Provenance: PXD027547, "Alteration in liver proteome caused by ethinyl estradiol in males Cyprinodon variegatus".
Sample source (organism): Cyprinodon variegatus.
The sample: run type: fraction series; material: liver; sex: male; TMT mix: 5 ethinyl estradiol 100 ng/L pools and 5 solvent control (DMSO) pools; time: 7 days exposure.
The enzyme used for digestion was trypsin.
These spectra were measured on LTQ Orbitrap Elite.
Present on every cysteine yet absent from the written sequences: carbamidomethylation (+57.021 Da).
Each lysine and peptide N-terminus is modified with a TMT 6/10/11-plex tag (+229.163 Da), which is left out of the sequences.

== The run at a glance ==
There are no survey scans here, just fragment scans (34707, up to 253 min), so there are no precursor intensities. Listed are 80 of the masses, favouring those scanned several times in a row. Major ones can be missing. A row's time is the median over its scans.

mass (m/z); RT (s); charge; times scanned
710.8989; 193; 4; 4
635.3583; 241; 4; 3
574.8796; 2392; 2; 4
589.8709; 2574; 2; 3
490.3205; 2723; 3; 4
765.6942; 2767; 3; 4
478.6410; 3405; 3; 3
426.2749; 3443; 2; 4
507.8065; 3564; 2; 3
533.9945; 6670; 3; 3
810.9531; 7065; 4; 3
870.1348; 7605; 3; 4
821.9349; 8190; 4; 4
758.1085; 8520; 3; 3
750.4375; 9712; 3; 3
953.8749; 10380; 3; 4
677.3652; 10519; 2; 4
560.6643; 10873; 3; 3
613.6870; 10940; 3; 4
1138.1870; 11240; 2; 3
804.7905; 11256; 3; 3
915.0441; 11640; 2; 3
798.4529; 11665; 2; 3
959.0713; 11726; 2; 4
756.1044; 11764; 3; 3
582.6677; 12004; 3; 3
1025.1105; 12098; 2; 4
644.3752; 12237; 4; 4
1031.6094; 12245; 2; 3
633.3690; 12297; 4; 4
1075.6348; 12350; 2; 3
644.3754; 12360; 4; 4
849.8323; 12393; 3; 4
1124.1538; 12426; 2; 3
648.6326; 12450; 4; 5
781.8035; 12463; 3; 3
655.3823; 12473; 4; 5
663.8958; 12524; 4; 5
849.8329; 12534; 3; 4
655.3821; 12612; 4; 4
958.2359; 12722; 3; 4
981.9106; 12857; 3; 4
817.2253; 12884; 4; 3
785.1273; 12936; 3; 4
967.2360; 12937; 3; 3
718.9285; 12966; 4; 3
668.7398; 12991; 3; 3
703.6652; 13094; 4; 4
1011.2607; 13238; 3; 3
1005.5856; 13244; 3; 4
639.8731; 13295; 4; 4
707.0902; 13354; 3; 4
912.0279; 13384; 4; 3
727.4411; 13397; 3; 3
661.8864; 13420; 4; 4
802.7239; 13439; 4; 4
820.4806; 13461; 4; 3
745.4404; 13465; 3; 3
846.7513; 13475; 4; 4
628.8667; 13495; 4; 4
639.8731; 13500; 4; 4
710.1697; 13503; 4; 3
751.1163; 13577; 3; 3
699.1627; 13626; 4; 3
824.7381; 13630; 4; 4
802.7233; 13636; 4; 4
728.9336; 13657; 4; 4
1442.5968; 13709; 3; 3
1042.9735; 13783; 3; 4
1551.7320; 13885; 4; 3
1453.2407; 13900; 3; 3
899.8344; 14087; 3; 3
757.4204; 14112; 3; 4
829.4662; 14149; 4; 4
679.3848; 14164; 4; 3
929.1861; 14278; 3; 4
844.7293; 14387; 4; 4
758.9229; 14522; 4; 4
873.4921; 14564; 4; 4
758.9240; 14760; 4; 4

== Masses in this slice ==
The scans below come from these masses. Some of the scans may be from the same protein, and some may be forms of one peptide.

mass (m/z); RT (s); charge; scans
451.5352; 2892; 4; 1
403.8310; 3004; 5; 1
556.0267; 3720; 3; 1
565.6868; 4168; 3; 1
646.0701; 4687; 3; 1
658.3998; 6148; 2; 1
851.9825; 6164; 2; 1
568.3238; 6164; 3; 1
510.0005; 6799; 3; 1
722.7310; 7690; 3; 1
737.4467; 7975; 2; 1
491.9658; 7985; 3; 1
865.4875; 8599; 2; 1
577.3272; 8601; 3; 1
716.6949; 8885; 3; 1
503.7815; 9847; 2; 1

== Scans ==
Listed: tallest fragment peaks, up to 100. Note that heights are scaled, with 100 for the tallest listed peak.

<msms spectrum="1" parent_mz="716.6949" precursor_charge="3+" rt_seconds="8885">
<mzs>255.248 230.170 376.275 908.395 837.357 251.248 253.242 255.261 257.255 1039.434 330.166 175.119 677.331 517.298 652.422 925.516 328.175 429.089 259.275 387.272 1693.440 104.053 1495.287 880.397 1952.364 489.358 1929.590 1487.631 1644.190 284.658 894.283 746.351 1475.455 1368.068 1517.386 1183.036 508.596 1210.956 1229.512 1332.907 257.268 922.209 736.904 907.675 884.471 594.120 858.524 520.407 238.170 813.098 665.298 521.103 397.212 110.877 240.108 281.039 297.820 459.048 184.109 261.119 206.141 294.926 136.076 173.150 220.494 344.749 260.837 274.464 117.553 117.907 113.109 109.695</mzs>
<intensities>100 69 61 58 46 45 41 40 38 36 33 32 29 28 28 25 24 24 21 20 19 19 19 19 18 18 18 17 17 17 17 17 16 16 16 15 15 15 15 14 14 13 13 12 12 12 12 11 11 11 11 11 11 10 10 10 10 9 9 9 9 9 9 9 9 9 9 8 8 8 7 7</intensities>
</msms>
Interpreted peaks: {"imm M": 104.053, "imm Y": 136.076, "tag ion": 230.170, "y1": 376.275, "y2": 489.358, "b2": 517.298, "y3": 652.422, "b3": 677.331, "b4": 837.357, "a5": 880.397, "b5": 908.395, "y6": 925.516, "b6": 1039.434}
Possible peptides: {"WTCCAMLAGSEYLK": "confident"}

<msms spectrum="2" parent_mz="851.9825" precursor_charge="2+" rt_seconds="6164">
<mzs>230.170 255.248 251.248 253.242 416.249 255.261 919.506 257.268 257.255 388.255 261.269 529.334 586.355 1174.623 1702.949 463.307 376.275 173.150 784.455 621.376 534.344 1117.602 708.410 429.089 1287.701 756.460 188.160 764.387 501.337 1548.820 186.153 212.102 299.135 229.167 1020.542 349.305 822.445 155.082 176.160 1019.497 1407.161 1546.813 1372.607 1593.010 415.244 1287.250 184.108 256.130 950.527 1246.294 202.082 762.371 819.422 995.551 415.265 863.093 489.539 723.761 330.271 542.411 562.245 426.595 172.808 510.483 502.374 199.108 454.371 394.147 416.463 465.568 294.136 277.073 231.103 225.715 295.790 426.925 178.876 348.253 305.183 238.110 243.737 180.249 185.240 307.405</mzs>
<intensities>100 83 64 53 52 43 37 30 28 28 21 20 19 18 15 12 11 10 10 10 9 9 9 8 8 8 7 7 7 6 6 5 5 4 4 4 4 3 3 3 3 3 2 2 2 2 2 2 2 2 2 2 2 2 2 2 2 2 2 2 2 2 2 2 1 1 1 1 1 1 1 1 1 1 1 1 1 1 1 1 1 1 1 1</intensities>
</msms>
Interpreted peaks: {"tag ion": 230.170, "internal GPT": 256.130, "internal PNS": 299.135, "y1": 376.275, "a1": 388.255, "b1": 416.249, "y2": 463.307, "a2": 501.337, "b2": 529.334, "y3": 534.344, "b3": 586.355, "y4": 621.376, "y5": 708.410, "a5": 756.460, "b5": 784.455, "y6": 822.445, "y7": 919.506, "b7": 995.551, "y8": 1020.542, "y9": 1117.602, "y10": 1174.623, "y11": 1287.701, "parent": 1702.949}
Possible peptides: {"WLGPTPNSSASK": "confident"}

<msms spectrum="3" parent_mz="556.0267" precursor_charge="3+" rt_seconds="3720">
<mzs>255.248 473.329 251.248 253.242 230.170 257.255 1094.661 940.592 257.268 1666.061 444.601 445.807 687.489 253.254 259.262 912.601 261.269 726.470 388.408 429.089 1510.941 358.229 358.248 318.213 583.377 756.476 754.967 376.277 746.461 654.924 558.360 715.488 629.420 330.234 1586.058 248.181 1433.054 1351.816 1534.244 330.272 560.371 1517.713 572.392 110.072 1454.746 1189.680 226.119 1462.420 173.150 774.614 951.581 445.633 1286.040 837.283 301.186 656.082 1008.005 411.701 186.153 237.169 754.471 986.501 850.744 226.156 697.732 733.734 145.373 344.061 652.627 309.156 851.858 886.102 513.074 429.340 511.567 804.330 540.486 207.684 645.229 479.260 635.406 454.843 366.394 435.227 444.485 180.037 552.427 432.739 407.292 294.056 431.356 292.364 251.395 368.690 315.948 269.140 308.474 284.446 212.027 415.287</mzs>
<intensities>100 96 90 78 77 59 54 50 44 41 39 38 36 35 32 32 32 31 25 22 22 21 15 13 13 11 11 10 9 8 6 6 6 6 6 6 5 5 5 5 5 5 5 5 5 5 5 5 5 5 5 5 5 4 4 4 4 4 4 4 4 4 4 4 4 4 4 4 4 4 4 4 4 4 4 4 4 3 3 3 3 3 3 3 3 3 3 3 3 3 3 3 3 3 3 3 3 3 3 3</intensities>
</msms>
Interpreted peaks: {"tag ion": 230.170, "y2++": 237.169, "a1": 330.234, "b1": 358.229, "b2++": 358.248, "y1": 376.277, "y2": 473.329, "internal PQPGV": 479.260, "y3": 572.392, "internal KPQ": 583.377, "y4": 629.420, "y8++": 654.924, "a2": 687.489, "b2": 715.488, "y5": 726.470, "a4": 912.601, "b4": 940.592, "y7": 951.581, "b6": 1094.661, "parent": 1666.061}
Possible peptides: {"QKPQPGVPK": "confident"}

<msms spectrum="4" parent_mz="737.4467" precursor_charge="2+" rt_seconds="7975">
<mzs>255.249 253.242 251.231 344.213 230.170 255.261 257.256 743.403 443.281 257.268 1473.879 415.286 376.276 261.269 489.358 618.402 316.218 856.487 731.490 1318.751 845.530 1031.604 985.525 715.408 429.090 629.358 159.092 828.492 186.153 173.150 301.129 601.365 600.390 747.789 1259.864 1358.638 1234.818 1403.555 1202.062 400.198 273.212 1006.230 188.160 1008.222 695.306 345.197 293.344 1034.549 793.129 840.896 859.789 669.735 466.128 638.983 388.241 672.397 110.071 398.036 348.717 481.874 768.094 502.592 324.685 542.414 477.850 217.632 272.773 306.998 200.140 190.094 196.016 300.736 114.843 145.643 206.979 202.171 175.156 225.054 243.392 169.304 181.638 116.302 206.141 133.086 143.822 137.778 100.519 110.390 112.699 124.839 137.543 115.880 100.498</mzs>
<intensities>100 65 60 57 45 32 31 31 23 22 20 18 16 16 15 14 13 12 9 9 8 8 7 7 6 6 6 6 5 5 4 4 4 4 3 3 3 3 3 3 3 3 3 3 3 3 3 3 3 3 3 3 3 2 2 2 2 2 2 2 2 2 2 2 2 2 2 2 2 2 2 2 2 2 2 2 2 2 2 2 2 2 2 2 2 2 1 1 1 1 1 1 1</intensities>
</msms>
Interpreted peaks: {"imm W": 159.092, "tag ion": 230.170, "a1": 316.218, "b1": 344.213, "y1": 376.276, "internal VWN": 400.198, "a2": 415.286, "b2": 443.281, "y2": 489.358, "y3-H2O": 600.390, "a3": 601.365, "y3": 618.402, "b3": 629.358, "a4": 715.408, "y4": 731.490, "b4": 743.403, "a5": 828.492, "y5": 845.530, "b5": 856.487, "b6": 985.525, "y6": 1031.604, "parent": 1473.879}
Possible peptides: {"NVWNIELK": "confident"}

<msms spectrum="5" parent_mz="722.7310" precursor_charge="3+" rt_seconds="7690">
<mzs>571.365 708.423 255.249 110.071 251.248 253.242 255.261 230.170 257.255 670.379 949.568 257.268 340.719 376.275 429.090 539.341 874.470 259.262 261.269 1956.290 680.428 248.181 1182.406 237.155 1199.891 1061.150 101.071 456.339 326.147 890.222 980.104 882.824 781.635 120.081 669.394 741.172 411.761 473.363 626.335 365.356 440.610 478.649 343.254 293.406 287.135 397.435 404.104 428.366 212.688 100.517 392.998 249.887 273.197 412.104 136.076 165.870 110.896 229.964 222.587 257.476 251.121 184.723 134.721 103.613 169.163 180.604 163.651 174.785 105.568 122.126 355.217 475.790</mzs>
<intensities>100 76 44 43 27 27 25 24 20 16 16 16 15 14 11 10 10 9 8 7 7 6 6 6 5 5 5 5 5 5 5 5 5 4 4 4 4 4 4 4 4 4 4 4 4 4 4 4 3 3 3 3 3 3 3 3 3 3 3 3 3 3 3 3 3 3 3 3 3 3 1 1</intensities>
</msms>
Interpreted peaks: {"imm Q": 101.071, "imm H": 110.071, "imm F": 120.081, "imm Y": 136.076, "tag ion": 230.170, "internal TQG": 287.135, "b1": 343.254, "y1": 376.275, "b2": 456.339, "y2": 539.341, "b3": 571.365, "y3": 670.379, "a4": 680.428, "b4": 708.423, "y5": 874.470, "b6": 949.568}
Possible peptides: {"LLDHLQNTQGFMYK": "confident"}

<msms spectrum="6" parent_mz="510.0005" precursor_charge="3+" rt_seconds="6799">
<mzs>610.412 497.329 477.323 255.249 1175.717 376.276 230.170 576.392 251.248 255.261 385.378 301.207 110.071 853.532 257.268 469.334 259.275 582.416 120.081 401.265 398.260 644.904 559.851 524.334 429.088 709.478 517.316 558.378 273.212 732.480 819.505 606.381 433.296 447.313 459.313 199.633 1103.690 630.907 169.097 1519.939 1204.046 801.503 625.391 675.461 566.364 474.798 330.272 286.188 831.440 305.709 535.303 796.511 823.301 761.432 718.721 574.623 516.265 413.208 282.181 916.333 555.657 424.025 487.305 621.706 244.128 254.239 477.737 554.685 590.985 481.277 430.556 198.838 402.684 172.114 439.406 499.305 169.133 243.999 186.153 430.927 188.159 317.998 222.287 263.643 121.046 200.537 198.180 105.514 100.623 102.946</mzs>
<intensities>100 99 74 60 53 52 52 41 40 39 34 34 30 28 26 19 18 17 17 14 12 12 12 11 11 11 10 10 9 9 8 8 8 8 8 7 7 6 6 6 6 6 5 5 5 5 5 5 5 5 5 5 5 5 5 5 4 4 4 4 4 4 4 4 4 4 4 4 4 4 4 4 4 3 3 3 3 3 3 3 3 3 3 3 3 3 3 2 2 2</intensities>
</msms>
Interpreted peaks: {"tag ion": 230.170, "internal VSG": 244.128, "a1": 273.212, "b1": 301.207, "y1": 376.276, "b2": 398.260, "y2-H2O": 459.313, "a3": 469.334, "y2": 477.323, "b3": 497.329, "y3-H2O": 558.378, "y3": 576.392, "a4": 582.416, "b4": 610.412, "y4": 675.461, "b5": 709.478, "y5": 732.480, "b6": 796.511, "y6-H2O": 801.503, "y6": 819.505, "b7": 853.532}
Possible peptides: {"APVIVSGVVTK": "confident"}

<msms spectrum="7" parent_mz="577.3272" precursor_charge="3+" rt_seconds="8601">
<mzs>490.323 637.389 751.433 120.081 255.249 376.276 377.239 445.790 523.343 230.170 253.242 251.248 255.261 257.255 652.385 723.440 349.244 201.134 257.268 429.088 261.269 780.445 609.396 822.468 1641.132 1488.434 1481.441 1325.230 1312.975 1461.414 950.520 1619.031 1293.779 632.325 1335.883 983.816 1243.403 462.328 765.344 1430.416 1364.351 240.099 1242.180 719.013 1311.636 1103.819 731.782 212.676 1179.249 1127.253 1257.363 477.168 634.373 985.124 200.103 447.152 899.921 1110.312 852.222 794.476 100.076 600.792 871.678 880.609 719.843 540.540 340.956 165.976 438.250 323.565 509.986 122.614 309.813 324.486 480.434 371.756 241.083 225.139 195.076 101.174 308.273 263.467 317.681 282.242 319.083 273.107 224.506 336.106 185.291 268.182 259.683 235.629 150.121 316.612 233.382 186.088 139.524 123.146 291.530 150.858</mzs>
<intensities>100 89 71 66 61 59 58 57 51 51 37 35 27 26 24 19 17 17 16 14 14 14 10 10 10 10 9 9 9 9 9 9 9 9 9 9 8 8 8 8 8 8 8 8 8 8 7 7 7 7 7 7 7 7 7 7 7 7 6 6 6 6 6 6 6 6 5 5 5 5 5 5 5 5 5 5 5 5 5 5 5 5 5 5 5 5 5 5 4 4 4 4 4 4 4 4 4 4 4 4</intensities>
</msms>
Interpreted peaks: {"imm F": 120.081, "internal NA": 186.088, "internal AQ": 200.103, "tag ion": 230.170, "a1": 349.244, "y1": 376.276, "b1": 377.239, "a2": 462.328, "b2": 490.323, "y2": 523.343, "a3": 609.396, "y3-H2O": 634.373, "b3": 637.389, "y3": 652.385, "a4": 723.440, "b4": 751.433, "y4": 780.445, "a5": 794.476, "b5": 822.468, "b6": 950.520}
Possible peptides: {"FLFNAQQEFK": "confident"}

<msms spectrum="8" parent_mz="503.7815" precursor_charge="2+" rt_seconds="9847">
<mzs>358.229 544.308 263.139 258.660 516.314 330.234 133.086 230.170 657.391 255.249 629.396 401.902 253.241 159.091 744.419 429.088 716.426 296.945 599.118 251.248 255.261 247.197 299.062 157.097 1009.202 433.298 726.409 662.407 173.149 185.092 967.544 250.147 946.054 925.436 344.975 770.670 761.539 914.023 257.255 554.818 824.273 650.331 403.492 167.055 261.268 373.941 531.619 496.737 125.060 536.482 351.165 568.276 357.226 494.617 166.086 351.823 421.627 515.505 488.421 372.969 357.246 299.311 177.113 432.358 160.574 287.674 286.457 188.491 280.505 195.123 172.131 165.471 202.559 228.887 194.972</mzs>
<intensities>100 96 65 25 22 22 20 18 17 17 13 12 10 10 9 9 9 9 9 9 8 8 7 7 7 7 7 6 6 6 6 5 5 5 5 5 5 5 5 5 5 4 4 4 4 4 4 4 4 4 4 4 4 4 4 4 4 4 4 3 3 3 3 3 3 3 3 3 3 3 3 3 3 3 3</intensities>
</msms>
Interpreted peaks: none made
Possible peptides: none found

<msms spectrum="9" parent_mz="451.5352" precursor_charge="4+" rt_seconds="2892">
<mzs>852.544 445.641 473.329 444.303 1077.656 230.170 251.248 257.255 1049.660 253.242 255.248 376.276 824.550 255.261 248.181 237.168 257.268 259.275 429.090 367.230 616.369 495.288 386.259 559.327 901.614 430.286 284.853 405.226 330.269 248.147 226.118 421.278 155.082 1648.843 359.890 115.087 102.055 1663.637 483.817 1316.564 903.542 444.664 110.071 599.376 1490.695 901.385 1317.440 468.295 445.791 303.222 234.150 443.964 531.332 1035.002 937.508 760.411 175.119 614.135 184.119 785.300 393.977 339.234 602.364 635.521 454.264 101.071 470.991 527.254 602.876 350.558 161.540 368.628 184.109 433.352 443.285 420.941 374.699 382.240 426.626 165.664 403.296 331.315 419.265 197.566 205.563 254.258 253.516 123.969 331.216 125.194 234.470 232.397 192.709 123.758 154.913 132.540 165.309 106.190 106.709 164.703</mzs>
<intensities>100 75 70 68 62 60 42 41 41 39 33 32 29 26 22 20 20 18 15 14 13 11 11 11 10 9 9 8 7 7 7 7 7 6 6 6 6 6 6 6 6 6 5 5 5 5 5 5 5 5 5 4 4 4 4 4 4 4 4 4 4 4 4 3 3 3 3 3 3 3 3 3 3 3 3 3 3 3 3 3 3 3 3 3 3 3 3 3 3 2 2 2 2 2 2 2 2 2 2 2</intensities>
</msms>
Relative to scan 3, the neutral mass is about 137.05 Da heavier. Shared peaks include that scan's y1, y2 and y2++. Moved by the same mass: scan 3's b1 to 495.288 (b2 here), b2 to 852.544 (b3 here), b4 to 1077.656 (b5 here).
Interpreted peaks: {"imm Q": 101.071, "imm H": 110.071, "b1++": 184.119, "tag ion": 230.170, "y2++": 237.168, "b2++": 248.147, "b3+++": 284.853, "a1": 339.234, "b5+++": 359.890, "b1": 367.230, "y1": 376.276, "y2": 473.329, "b2": 495.288, "b7++": 616.369, "a3": 824.550, "b3": 852.544, "a5": 1049.660, "b5": 1077.656}
Possible peptides: {"HQKPQPGVPK": "confident"}

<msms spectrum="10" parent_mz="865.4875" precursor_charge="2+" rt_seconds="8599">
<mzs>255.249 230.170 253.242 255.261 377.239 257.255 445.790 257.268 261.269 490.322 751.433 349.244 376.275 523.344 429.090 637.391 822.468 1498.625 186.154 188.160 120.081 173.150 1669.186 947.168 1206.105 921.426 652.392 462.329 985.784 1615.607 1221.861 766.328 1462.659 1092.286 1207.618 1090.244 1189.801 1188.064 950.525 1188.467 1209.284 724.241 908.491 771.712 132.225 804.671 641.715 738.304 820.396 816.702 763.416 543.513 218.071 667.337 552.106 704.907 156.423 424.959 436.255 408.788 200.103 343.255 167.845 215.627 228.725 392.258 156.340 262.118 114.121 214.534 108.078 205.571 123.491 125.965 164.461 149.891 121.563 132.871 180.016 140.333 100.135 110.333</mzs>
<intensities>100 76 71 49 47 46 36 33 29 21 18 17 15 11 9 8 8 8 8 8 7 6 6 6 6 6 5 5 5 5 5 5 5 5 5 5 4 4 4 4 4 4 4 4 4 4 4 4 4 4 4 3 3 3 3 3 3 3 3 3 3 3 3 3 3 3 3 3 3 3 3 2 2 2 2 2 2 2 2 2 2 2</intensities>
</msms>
Same neutral mass as scan 7, at another charge and at about the same time. Shared peaks include that scan's b2, b3, b4, b5, b6, y1, y2 and y3.
Interpreted peaks: {"imm F": 120.081, "tag ion": 230.170, "a1": 349.244, "y1": 376.275, "b1": 377.239, "a2": 462.329, "b2": 490.322, "y2": 523.344, "b3": 637.391, "y3": 652.392, "b4": 751.433, "y4-NH3": 763.416, "b5": 822.468, "b6": 950.525, "b8": 1207.618}
Possible peptides: {"FLFNAQQEFK": "confident"}

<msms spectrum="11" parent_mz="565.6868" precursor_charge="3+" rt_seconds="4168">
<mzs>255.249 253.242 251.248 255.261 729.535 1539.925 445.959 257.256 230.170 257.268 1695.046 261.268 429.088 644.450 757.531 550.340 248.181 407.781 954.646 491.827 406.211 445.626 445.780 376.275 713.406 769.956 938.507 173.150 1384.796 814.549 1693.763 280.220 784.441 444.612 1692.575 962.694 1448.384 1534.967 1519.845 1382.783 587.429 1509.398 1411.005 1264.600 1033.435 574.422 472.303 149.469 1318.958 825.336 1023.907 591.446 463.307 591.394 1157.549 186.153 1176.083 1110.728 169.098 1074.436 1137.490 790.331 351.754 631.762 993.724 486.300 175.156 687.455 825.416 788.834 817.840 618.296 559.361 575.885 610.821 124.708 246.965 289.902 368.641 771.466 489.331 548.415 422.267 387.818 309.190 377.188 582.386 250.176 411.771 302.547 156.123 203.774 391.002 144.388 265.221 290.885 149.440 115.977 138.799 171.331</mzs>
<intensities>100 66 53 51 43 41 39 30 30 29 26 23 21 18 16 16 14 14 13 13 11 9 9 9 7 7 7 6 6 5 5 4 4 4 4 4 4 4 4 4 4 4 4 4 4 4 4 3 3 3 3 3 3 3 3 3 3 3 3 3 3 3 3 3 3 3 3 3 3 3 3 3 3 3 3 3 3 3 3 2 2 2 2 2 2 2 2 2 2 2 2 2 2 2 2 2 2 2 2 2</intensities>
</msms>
Interpreted peaks: {"tag ion": 230.170, "y1": 376.275, "b4++": 407.781, "y2": 463.307, "b6++": 491.827, "y3": 550.340, "b1": 587.429, "b2": 644.450, "y4": 713.406, "a3": 729.535, "b3": 757.531, "y5": 784.441, "b4": 814.549, "y7": 938.507, "parent": 1695.046}
Possible peptides: {"KGIGPAYSSK": "confident"}

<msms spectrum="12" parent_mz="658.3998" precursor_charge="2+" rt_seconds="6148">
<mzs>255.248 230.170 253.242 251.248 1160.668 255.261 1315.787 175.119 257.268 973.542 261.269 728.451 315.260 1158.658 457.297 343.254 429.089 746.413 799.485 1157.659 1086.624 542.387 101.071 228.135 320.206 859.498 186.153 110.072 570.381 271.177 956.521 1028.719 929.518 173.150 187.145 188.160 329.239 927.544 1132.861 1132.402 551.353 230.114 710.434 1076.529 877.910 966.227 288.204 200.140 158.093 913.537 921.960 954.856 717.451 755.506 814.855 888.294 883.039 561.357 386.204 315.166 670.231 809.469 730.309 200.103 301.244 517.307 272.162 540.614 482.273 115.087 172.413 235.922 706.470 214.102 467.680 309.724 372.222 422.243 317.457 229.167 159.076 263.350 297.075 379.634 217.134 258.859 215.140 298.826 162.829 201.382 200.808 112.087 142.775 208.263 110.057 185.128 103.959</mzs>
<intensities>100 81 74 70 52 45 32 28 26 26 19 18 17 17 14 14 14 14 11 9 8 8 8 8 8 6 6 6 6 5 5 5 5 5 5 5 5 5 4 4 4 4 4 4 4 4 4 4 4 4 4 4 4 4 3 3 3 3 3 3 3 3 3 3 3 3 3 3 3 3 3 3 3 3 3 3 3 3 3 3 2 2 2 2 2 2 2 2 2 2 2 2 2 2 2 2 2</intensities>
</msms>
Interpreted peaks: {"imm Q": 101.071, "imm R-NH3": 112.087, "y1-NH3": 158.093, "y1": 175.119, "internal SAA": 230.114, "tag ion": 230.170, "y2-NH3": 271.177, "internal LSA": 272.162, "y2": 288.204, "internal NLS": 315.166, "a1": 315.260, "b1": 343.254, "y3-NH3": 372.222, "internal NLSA": 386.204, "b2": 457.297, "y4": 517.307, "a3": 542.387, "b3": 570.381, "b5-H2O": 710.434, "b5": 728.451, "y7": 746.413, "b6": 799.485, "y8": 859.498, "b7": 927.544, "y9-NH3": 956.521, "y9": 973.542, "parent": 1315.787}
Possible peptides: {"INLSAAQTLR": "confident"}

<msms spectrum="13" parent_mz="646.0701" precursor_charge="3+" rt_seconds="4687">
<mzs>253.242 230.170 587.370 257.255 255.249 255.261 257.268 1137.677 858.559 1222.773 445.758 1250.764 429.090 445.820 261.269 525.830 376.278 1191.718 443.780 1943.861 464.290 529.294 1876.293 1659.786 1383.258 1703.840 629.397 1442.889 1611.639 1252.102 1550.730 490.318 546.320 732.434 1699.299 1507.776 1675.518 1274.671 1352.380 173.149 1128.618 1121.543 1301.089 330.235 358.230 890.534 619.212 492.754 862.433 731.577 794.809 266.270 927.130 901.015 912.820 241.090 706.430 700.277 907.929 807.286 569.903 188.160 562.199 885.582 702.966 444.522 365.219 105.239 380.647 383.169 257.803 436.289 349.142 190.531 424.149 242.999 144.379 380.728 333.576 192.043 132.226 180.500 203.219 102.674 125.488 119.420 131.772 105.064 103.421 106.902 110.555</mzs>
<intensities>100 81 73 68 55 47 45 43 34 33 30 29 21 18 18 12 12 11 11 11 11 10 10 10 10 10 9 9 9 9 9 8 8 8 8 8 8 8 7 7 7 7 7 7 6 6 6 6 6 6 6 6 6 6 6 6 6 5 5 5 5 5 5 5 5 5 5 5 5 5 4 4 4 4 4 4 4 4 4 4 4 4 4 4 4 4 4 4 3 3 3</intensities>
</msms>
Interpreted peaks: {"tag ion": 230.170, "a2": 330.235, "b2": 358.230, "y1": 376.278, "b5++": 443.780, "y2": 490.318, "y8++": 525.830, "b4": 529.294, "y3": 587.370, "b8": 1137.677, "a9": 1222.773, "b9": 1250.764}
Possible peptides: {"GAGNKPPGLVPNK": "confident"}

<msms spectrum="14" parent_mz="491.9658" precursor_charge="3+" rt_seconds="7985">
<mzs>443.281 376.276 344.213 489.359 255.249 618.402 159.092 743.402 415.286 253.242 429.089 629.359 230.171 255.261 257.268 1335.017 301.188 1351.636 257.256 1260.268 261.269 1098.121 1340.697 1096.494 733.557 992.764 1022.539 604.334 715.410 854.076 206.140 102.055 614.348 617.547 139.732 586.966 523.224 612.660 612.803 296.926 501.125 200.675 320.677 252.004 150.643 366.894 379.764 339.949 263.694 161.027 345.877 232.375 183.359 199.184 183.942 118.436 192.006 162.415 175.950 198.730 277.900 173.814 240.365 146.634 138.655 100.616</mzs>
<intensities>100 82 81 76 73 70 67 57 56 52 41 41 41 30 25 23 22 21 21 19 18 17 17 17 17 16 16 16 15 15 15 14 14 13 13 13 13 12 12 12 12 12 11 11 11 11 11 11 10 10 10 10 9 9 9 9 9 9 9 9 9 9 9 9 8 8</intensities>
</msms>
Same neutral mass as scan 4, in a different charge state and at about the same time. Recurring here: scan 4's b1, b2, b3, b4, y1, y2 and y3.
Interpreted peaks: {"imm E": 102.055, "imm W": 159.092, "tag ion": 230.171, "y3-NH3++": 301.188, "b1": 344.213, "y1": 376.276, "a2": 415.286, "b2": 443.281, "y2": 489.359, "y3": 618.402, "b3": 629.359, "a4": 715.410, "b4": 743.402}
Possible peptides: {"NVWNIELK": "confident"}

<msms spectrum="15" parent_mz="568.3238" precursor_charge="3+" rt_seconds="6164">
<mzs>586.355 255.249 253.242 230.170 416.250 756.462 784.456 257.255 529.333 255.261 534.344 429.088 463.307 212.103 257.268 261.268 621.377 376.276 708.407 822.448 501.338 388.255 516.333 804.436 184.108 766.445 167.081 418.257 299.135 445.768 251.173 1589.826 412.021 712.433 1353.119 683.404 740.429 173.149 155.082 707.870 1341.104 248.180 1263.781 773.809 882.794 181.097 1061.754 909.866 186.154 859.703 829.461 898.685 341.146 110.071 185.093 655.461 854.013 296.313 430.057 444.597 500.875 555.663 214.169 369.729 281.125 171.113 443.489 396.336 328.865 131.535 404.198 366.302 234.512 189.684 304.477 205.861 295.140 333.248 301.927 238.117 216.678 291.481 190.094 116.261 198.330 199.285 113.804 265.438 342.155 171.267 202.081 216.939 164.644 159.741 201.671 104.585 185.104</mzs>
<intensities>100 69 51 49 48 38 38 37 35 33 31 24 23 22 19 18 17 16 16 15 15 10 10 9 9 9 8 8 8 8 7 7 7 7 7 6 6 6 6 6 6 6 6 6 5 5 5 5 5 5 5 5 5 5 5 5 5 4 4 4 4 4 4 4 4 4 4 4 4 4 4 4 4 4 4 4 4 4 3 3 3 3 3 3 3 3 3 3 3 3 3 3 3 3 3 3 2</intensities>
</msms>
The same neutral mass as scan 2, at another charge and at about the same time. The peaks in common include that scan's b3, b5, y1, y2, y3, y4, y5 and y6.
Interpreted peaks: {"tag ion": 230.170, "internal PNS-H2O": 281.125, "internal PNS": 299.135, "y1": 376.276, "a1": 388.255, "b1": 416.250, "y2": 463.307, "a2": 501.338, "y3-H2O": 516.333, "b2": 529.333, "y3": 534.344, "b3": 586.355, "y4": 621.377, "b4": 683.404, "y5": 708.407, "a5": 756.462, "b5-H2O": 766.445, "b5": 784.456, "y6-H2O": 804.436, "y6": 822.448}
Possible peptides: {"WLGPTPNSSASK": "confident"}

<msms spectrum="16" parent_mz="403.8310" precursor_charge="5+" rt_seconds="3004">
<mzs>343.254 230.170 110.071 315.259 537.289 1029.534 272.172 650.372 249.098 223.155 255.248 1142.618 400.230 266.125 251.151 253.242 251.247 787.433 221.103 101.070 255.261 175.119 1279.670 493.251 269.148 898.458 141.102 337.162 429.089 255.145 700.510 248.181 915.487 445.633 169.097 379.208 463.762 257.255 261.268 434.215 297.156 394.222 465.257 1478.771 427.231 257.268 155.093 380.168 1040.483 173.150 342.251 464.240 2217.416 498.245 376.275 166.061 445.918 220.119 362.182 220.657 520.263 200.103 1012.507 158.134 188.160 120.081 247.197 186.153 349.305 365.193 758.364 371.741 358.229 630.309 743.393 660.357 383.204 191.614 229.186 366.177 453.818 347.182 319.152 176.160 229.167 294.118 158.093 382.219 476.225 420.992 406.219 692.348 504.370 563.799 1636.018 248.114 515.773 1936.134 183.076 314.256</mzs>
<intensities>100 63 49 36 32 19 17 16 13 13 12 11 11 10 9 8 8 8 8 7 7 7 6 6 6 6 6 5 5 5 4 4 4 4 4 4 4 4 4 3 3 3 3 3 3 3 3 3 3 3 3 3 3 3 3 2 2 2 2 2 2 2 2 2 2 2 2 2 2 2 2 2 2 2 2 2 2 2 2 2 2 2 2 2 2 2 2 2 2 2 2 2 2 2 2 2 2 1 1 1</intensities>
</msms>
Interpreted peaks: {"imm Q": 101.070, "imm H": 110.071, "internal PA-CO": 141.102, "y1-NH3": 158.093, "internal PA": 169.097, "y1": 175.119, "internal AQ": 200.103, "internal HI-CO": 223.155, "tag ion": 230.170, "internal HI": 251.151, "y2-NH3": 255.145, "internal QH": 266.125, "y4++": 269.148, "y2": 272.172, "internal PAQ": 297.156, "a1": 315.259, "internal AQH": 337.162, "b1": 343.254, "internal HIN": 365.193, "internal QHI": 379.208, "internal NQH": 380.168, "y3-H2O": 382.219, "y3-NH3": 383.204, "y6++": 394.222, "y3": 400.230, "y10+++": 427.231, "internal PAQH": 434.215, "internal QHIN": 493.251, "y4-NH3": 520.263, "y4": 537.289, "y5": 650.372, "y6": 787.433, "y7-NH3": 898.458, "y7": 915.487, "y8-NH3": 1012.507, "y8": 1029.534, "y9": 1142.618, "y10": 1279.670, "y12": 1478.771}
Possible peptides: {"LPPAQHINQHIHQPR": "confident"}

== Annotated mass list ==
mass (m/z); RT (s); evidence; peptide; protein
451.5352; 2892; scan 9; HQKPQPGVPK; Death-associated protein (A0A3Q2CCU6)
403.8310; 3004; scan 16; LPPAQHINQHIHQPR; Death-associated protein (A0A3Q2CCU6)
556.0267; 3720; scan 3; QKPQPGVPK; Death-associated protein (A0A3Q2CCU6)
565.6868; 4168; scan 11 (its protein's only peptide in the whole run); KGIGPAYSSK; Adenylosuccinate synthetase (A0A3Q2FPR3) (rests on one peptide)
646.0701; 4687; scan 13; GAGNKPPGLVPNK; Glutathione S-transferase kappa (A0A3Q2C6M4)
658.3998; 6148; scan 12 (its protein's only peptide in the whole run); INLSAAQTLR; Programmed cell death 10b (A0A3Q2CKQ9) (rests on one peptide)
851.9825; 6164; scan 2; WLGPTPNSSASK; Glutathione S-transferase kappa (A0A3Q2C6M4)
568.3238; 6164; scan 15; WLGPTPNSSASK; Glutathione S-transferase kappa (A0A3Q2C6M4)
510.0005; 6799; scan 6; APVIVSGVVTK; Death-associated protein (A0A3Q2CCU6)
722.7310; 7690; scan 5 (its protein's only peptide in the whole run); LLDHLQNTQGFMYK; ATP-dependent RNA helicase (A0A3Q2D929) (rests on one peptide)
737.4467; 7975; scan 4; NVWNIELK; Glutathione S-transferase kappa (A0A3Q2C6M4)
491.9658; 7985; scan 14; NVWNIELK; Glutathione S-transferase kappa (A0A3Q2C6M4)
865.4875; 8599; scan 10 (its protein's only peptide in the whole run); FLFNAQQEFK; GDP-mannose pyrophosphorylase Aa (A0A3Q2FJ86) (rests on one peptide)
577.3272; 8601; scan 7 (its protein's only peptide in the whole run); FLFNAQQEFK; GDP-mannose pyrophosphorylase Aa (A0A3Q2FJ86) (rests on one peptide)
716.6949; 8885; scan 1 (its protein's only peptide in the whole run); WTCCAMLAGSEYLK; EIF3D (rests on one peptide)
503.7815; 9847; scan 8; unknown; -

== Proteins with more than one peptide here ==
- Scans 2, 4, 13, 14 and 15: 3 peptides of Glutathione S-transferase kappa (A0A3Q2C6M4). These scans cover residues 30-37, 49-61 and 216-227 of its 228 residues.
- Scans 3, 6, 9 and 16: 4 peptides of Death-associated protein (A0A3Q2CCU6). These scans cover residues 56-66 and 80-104 of its 105 residues.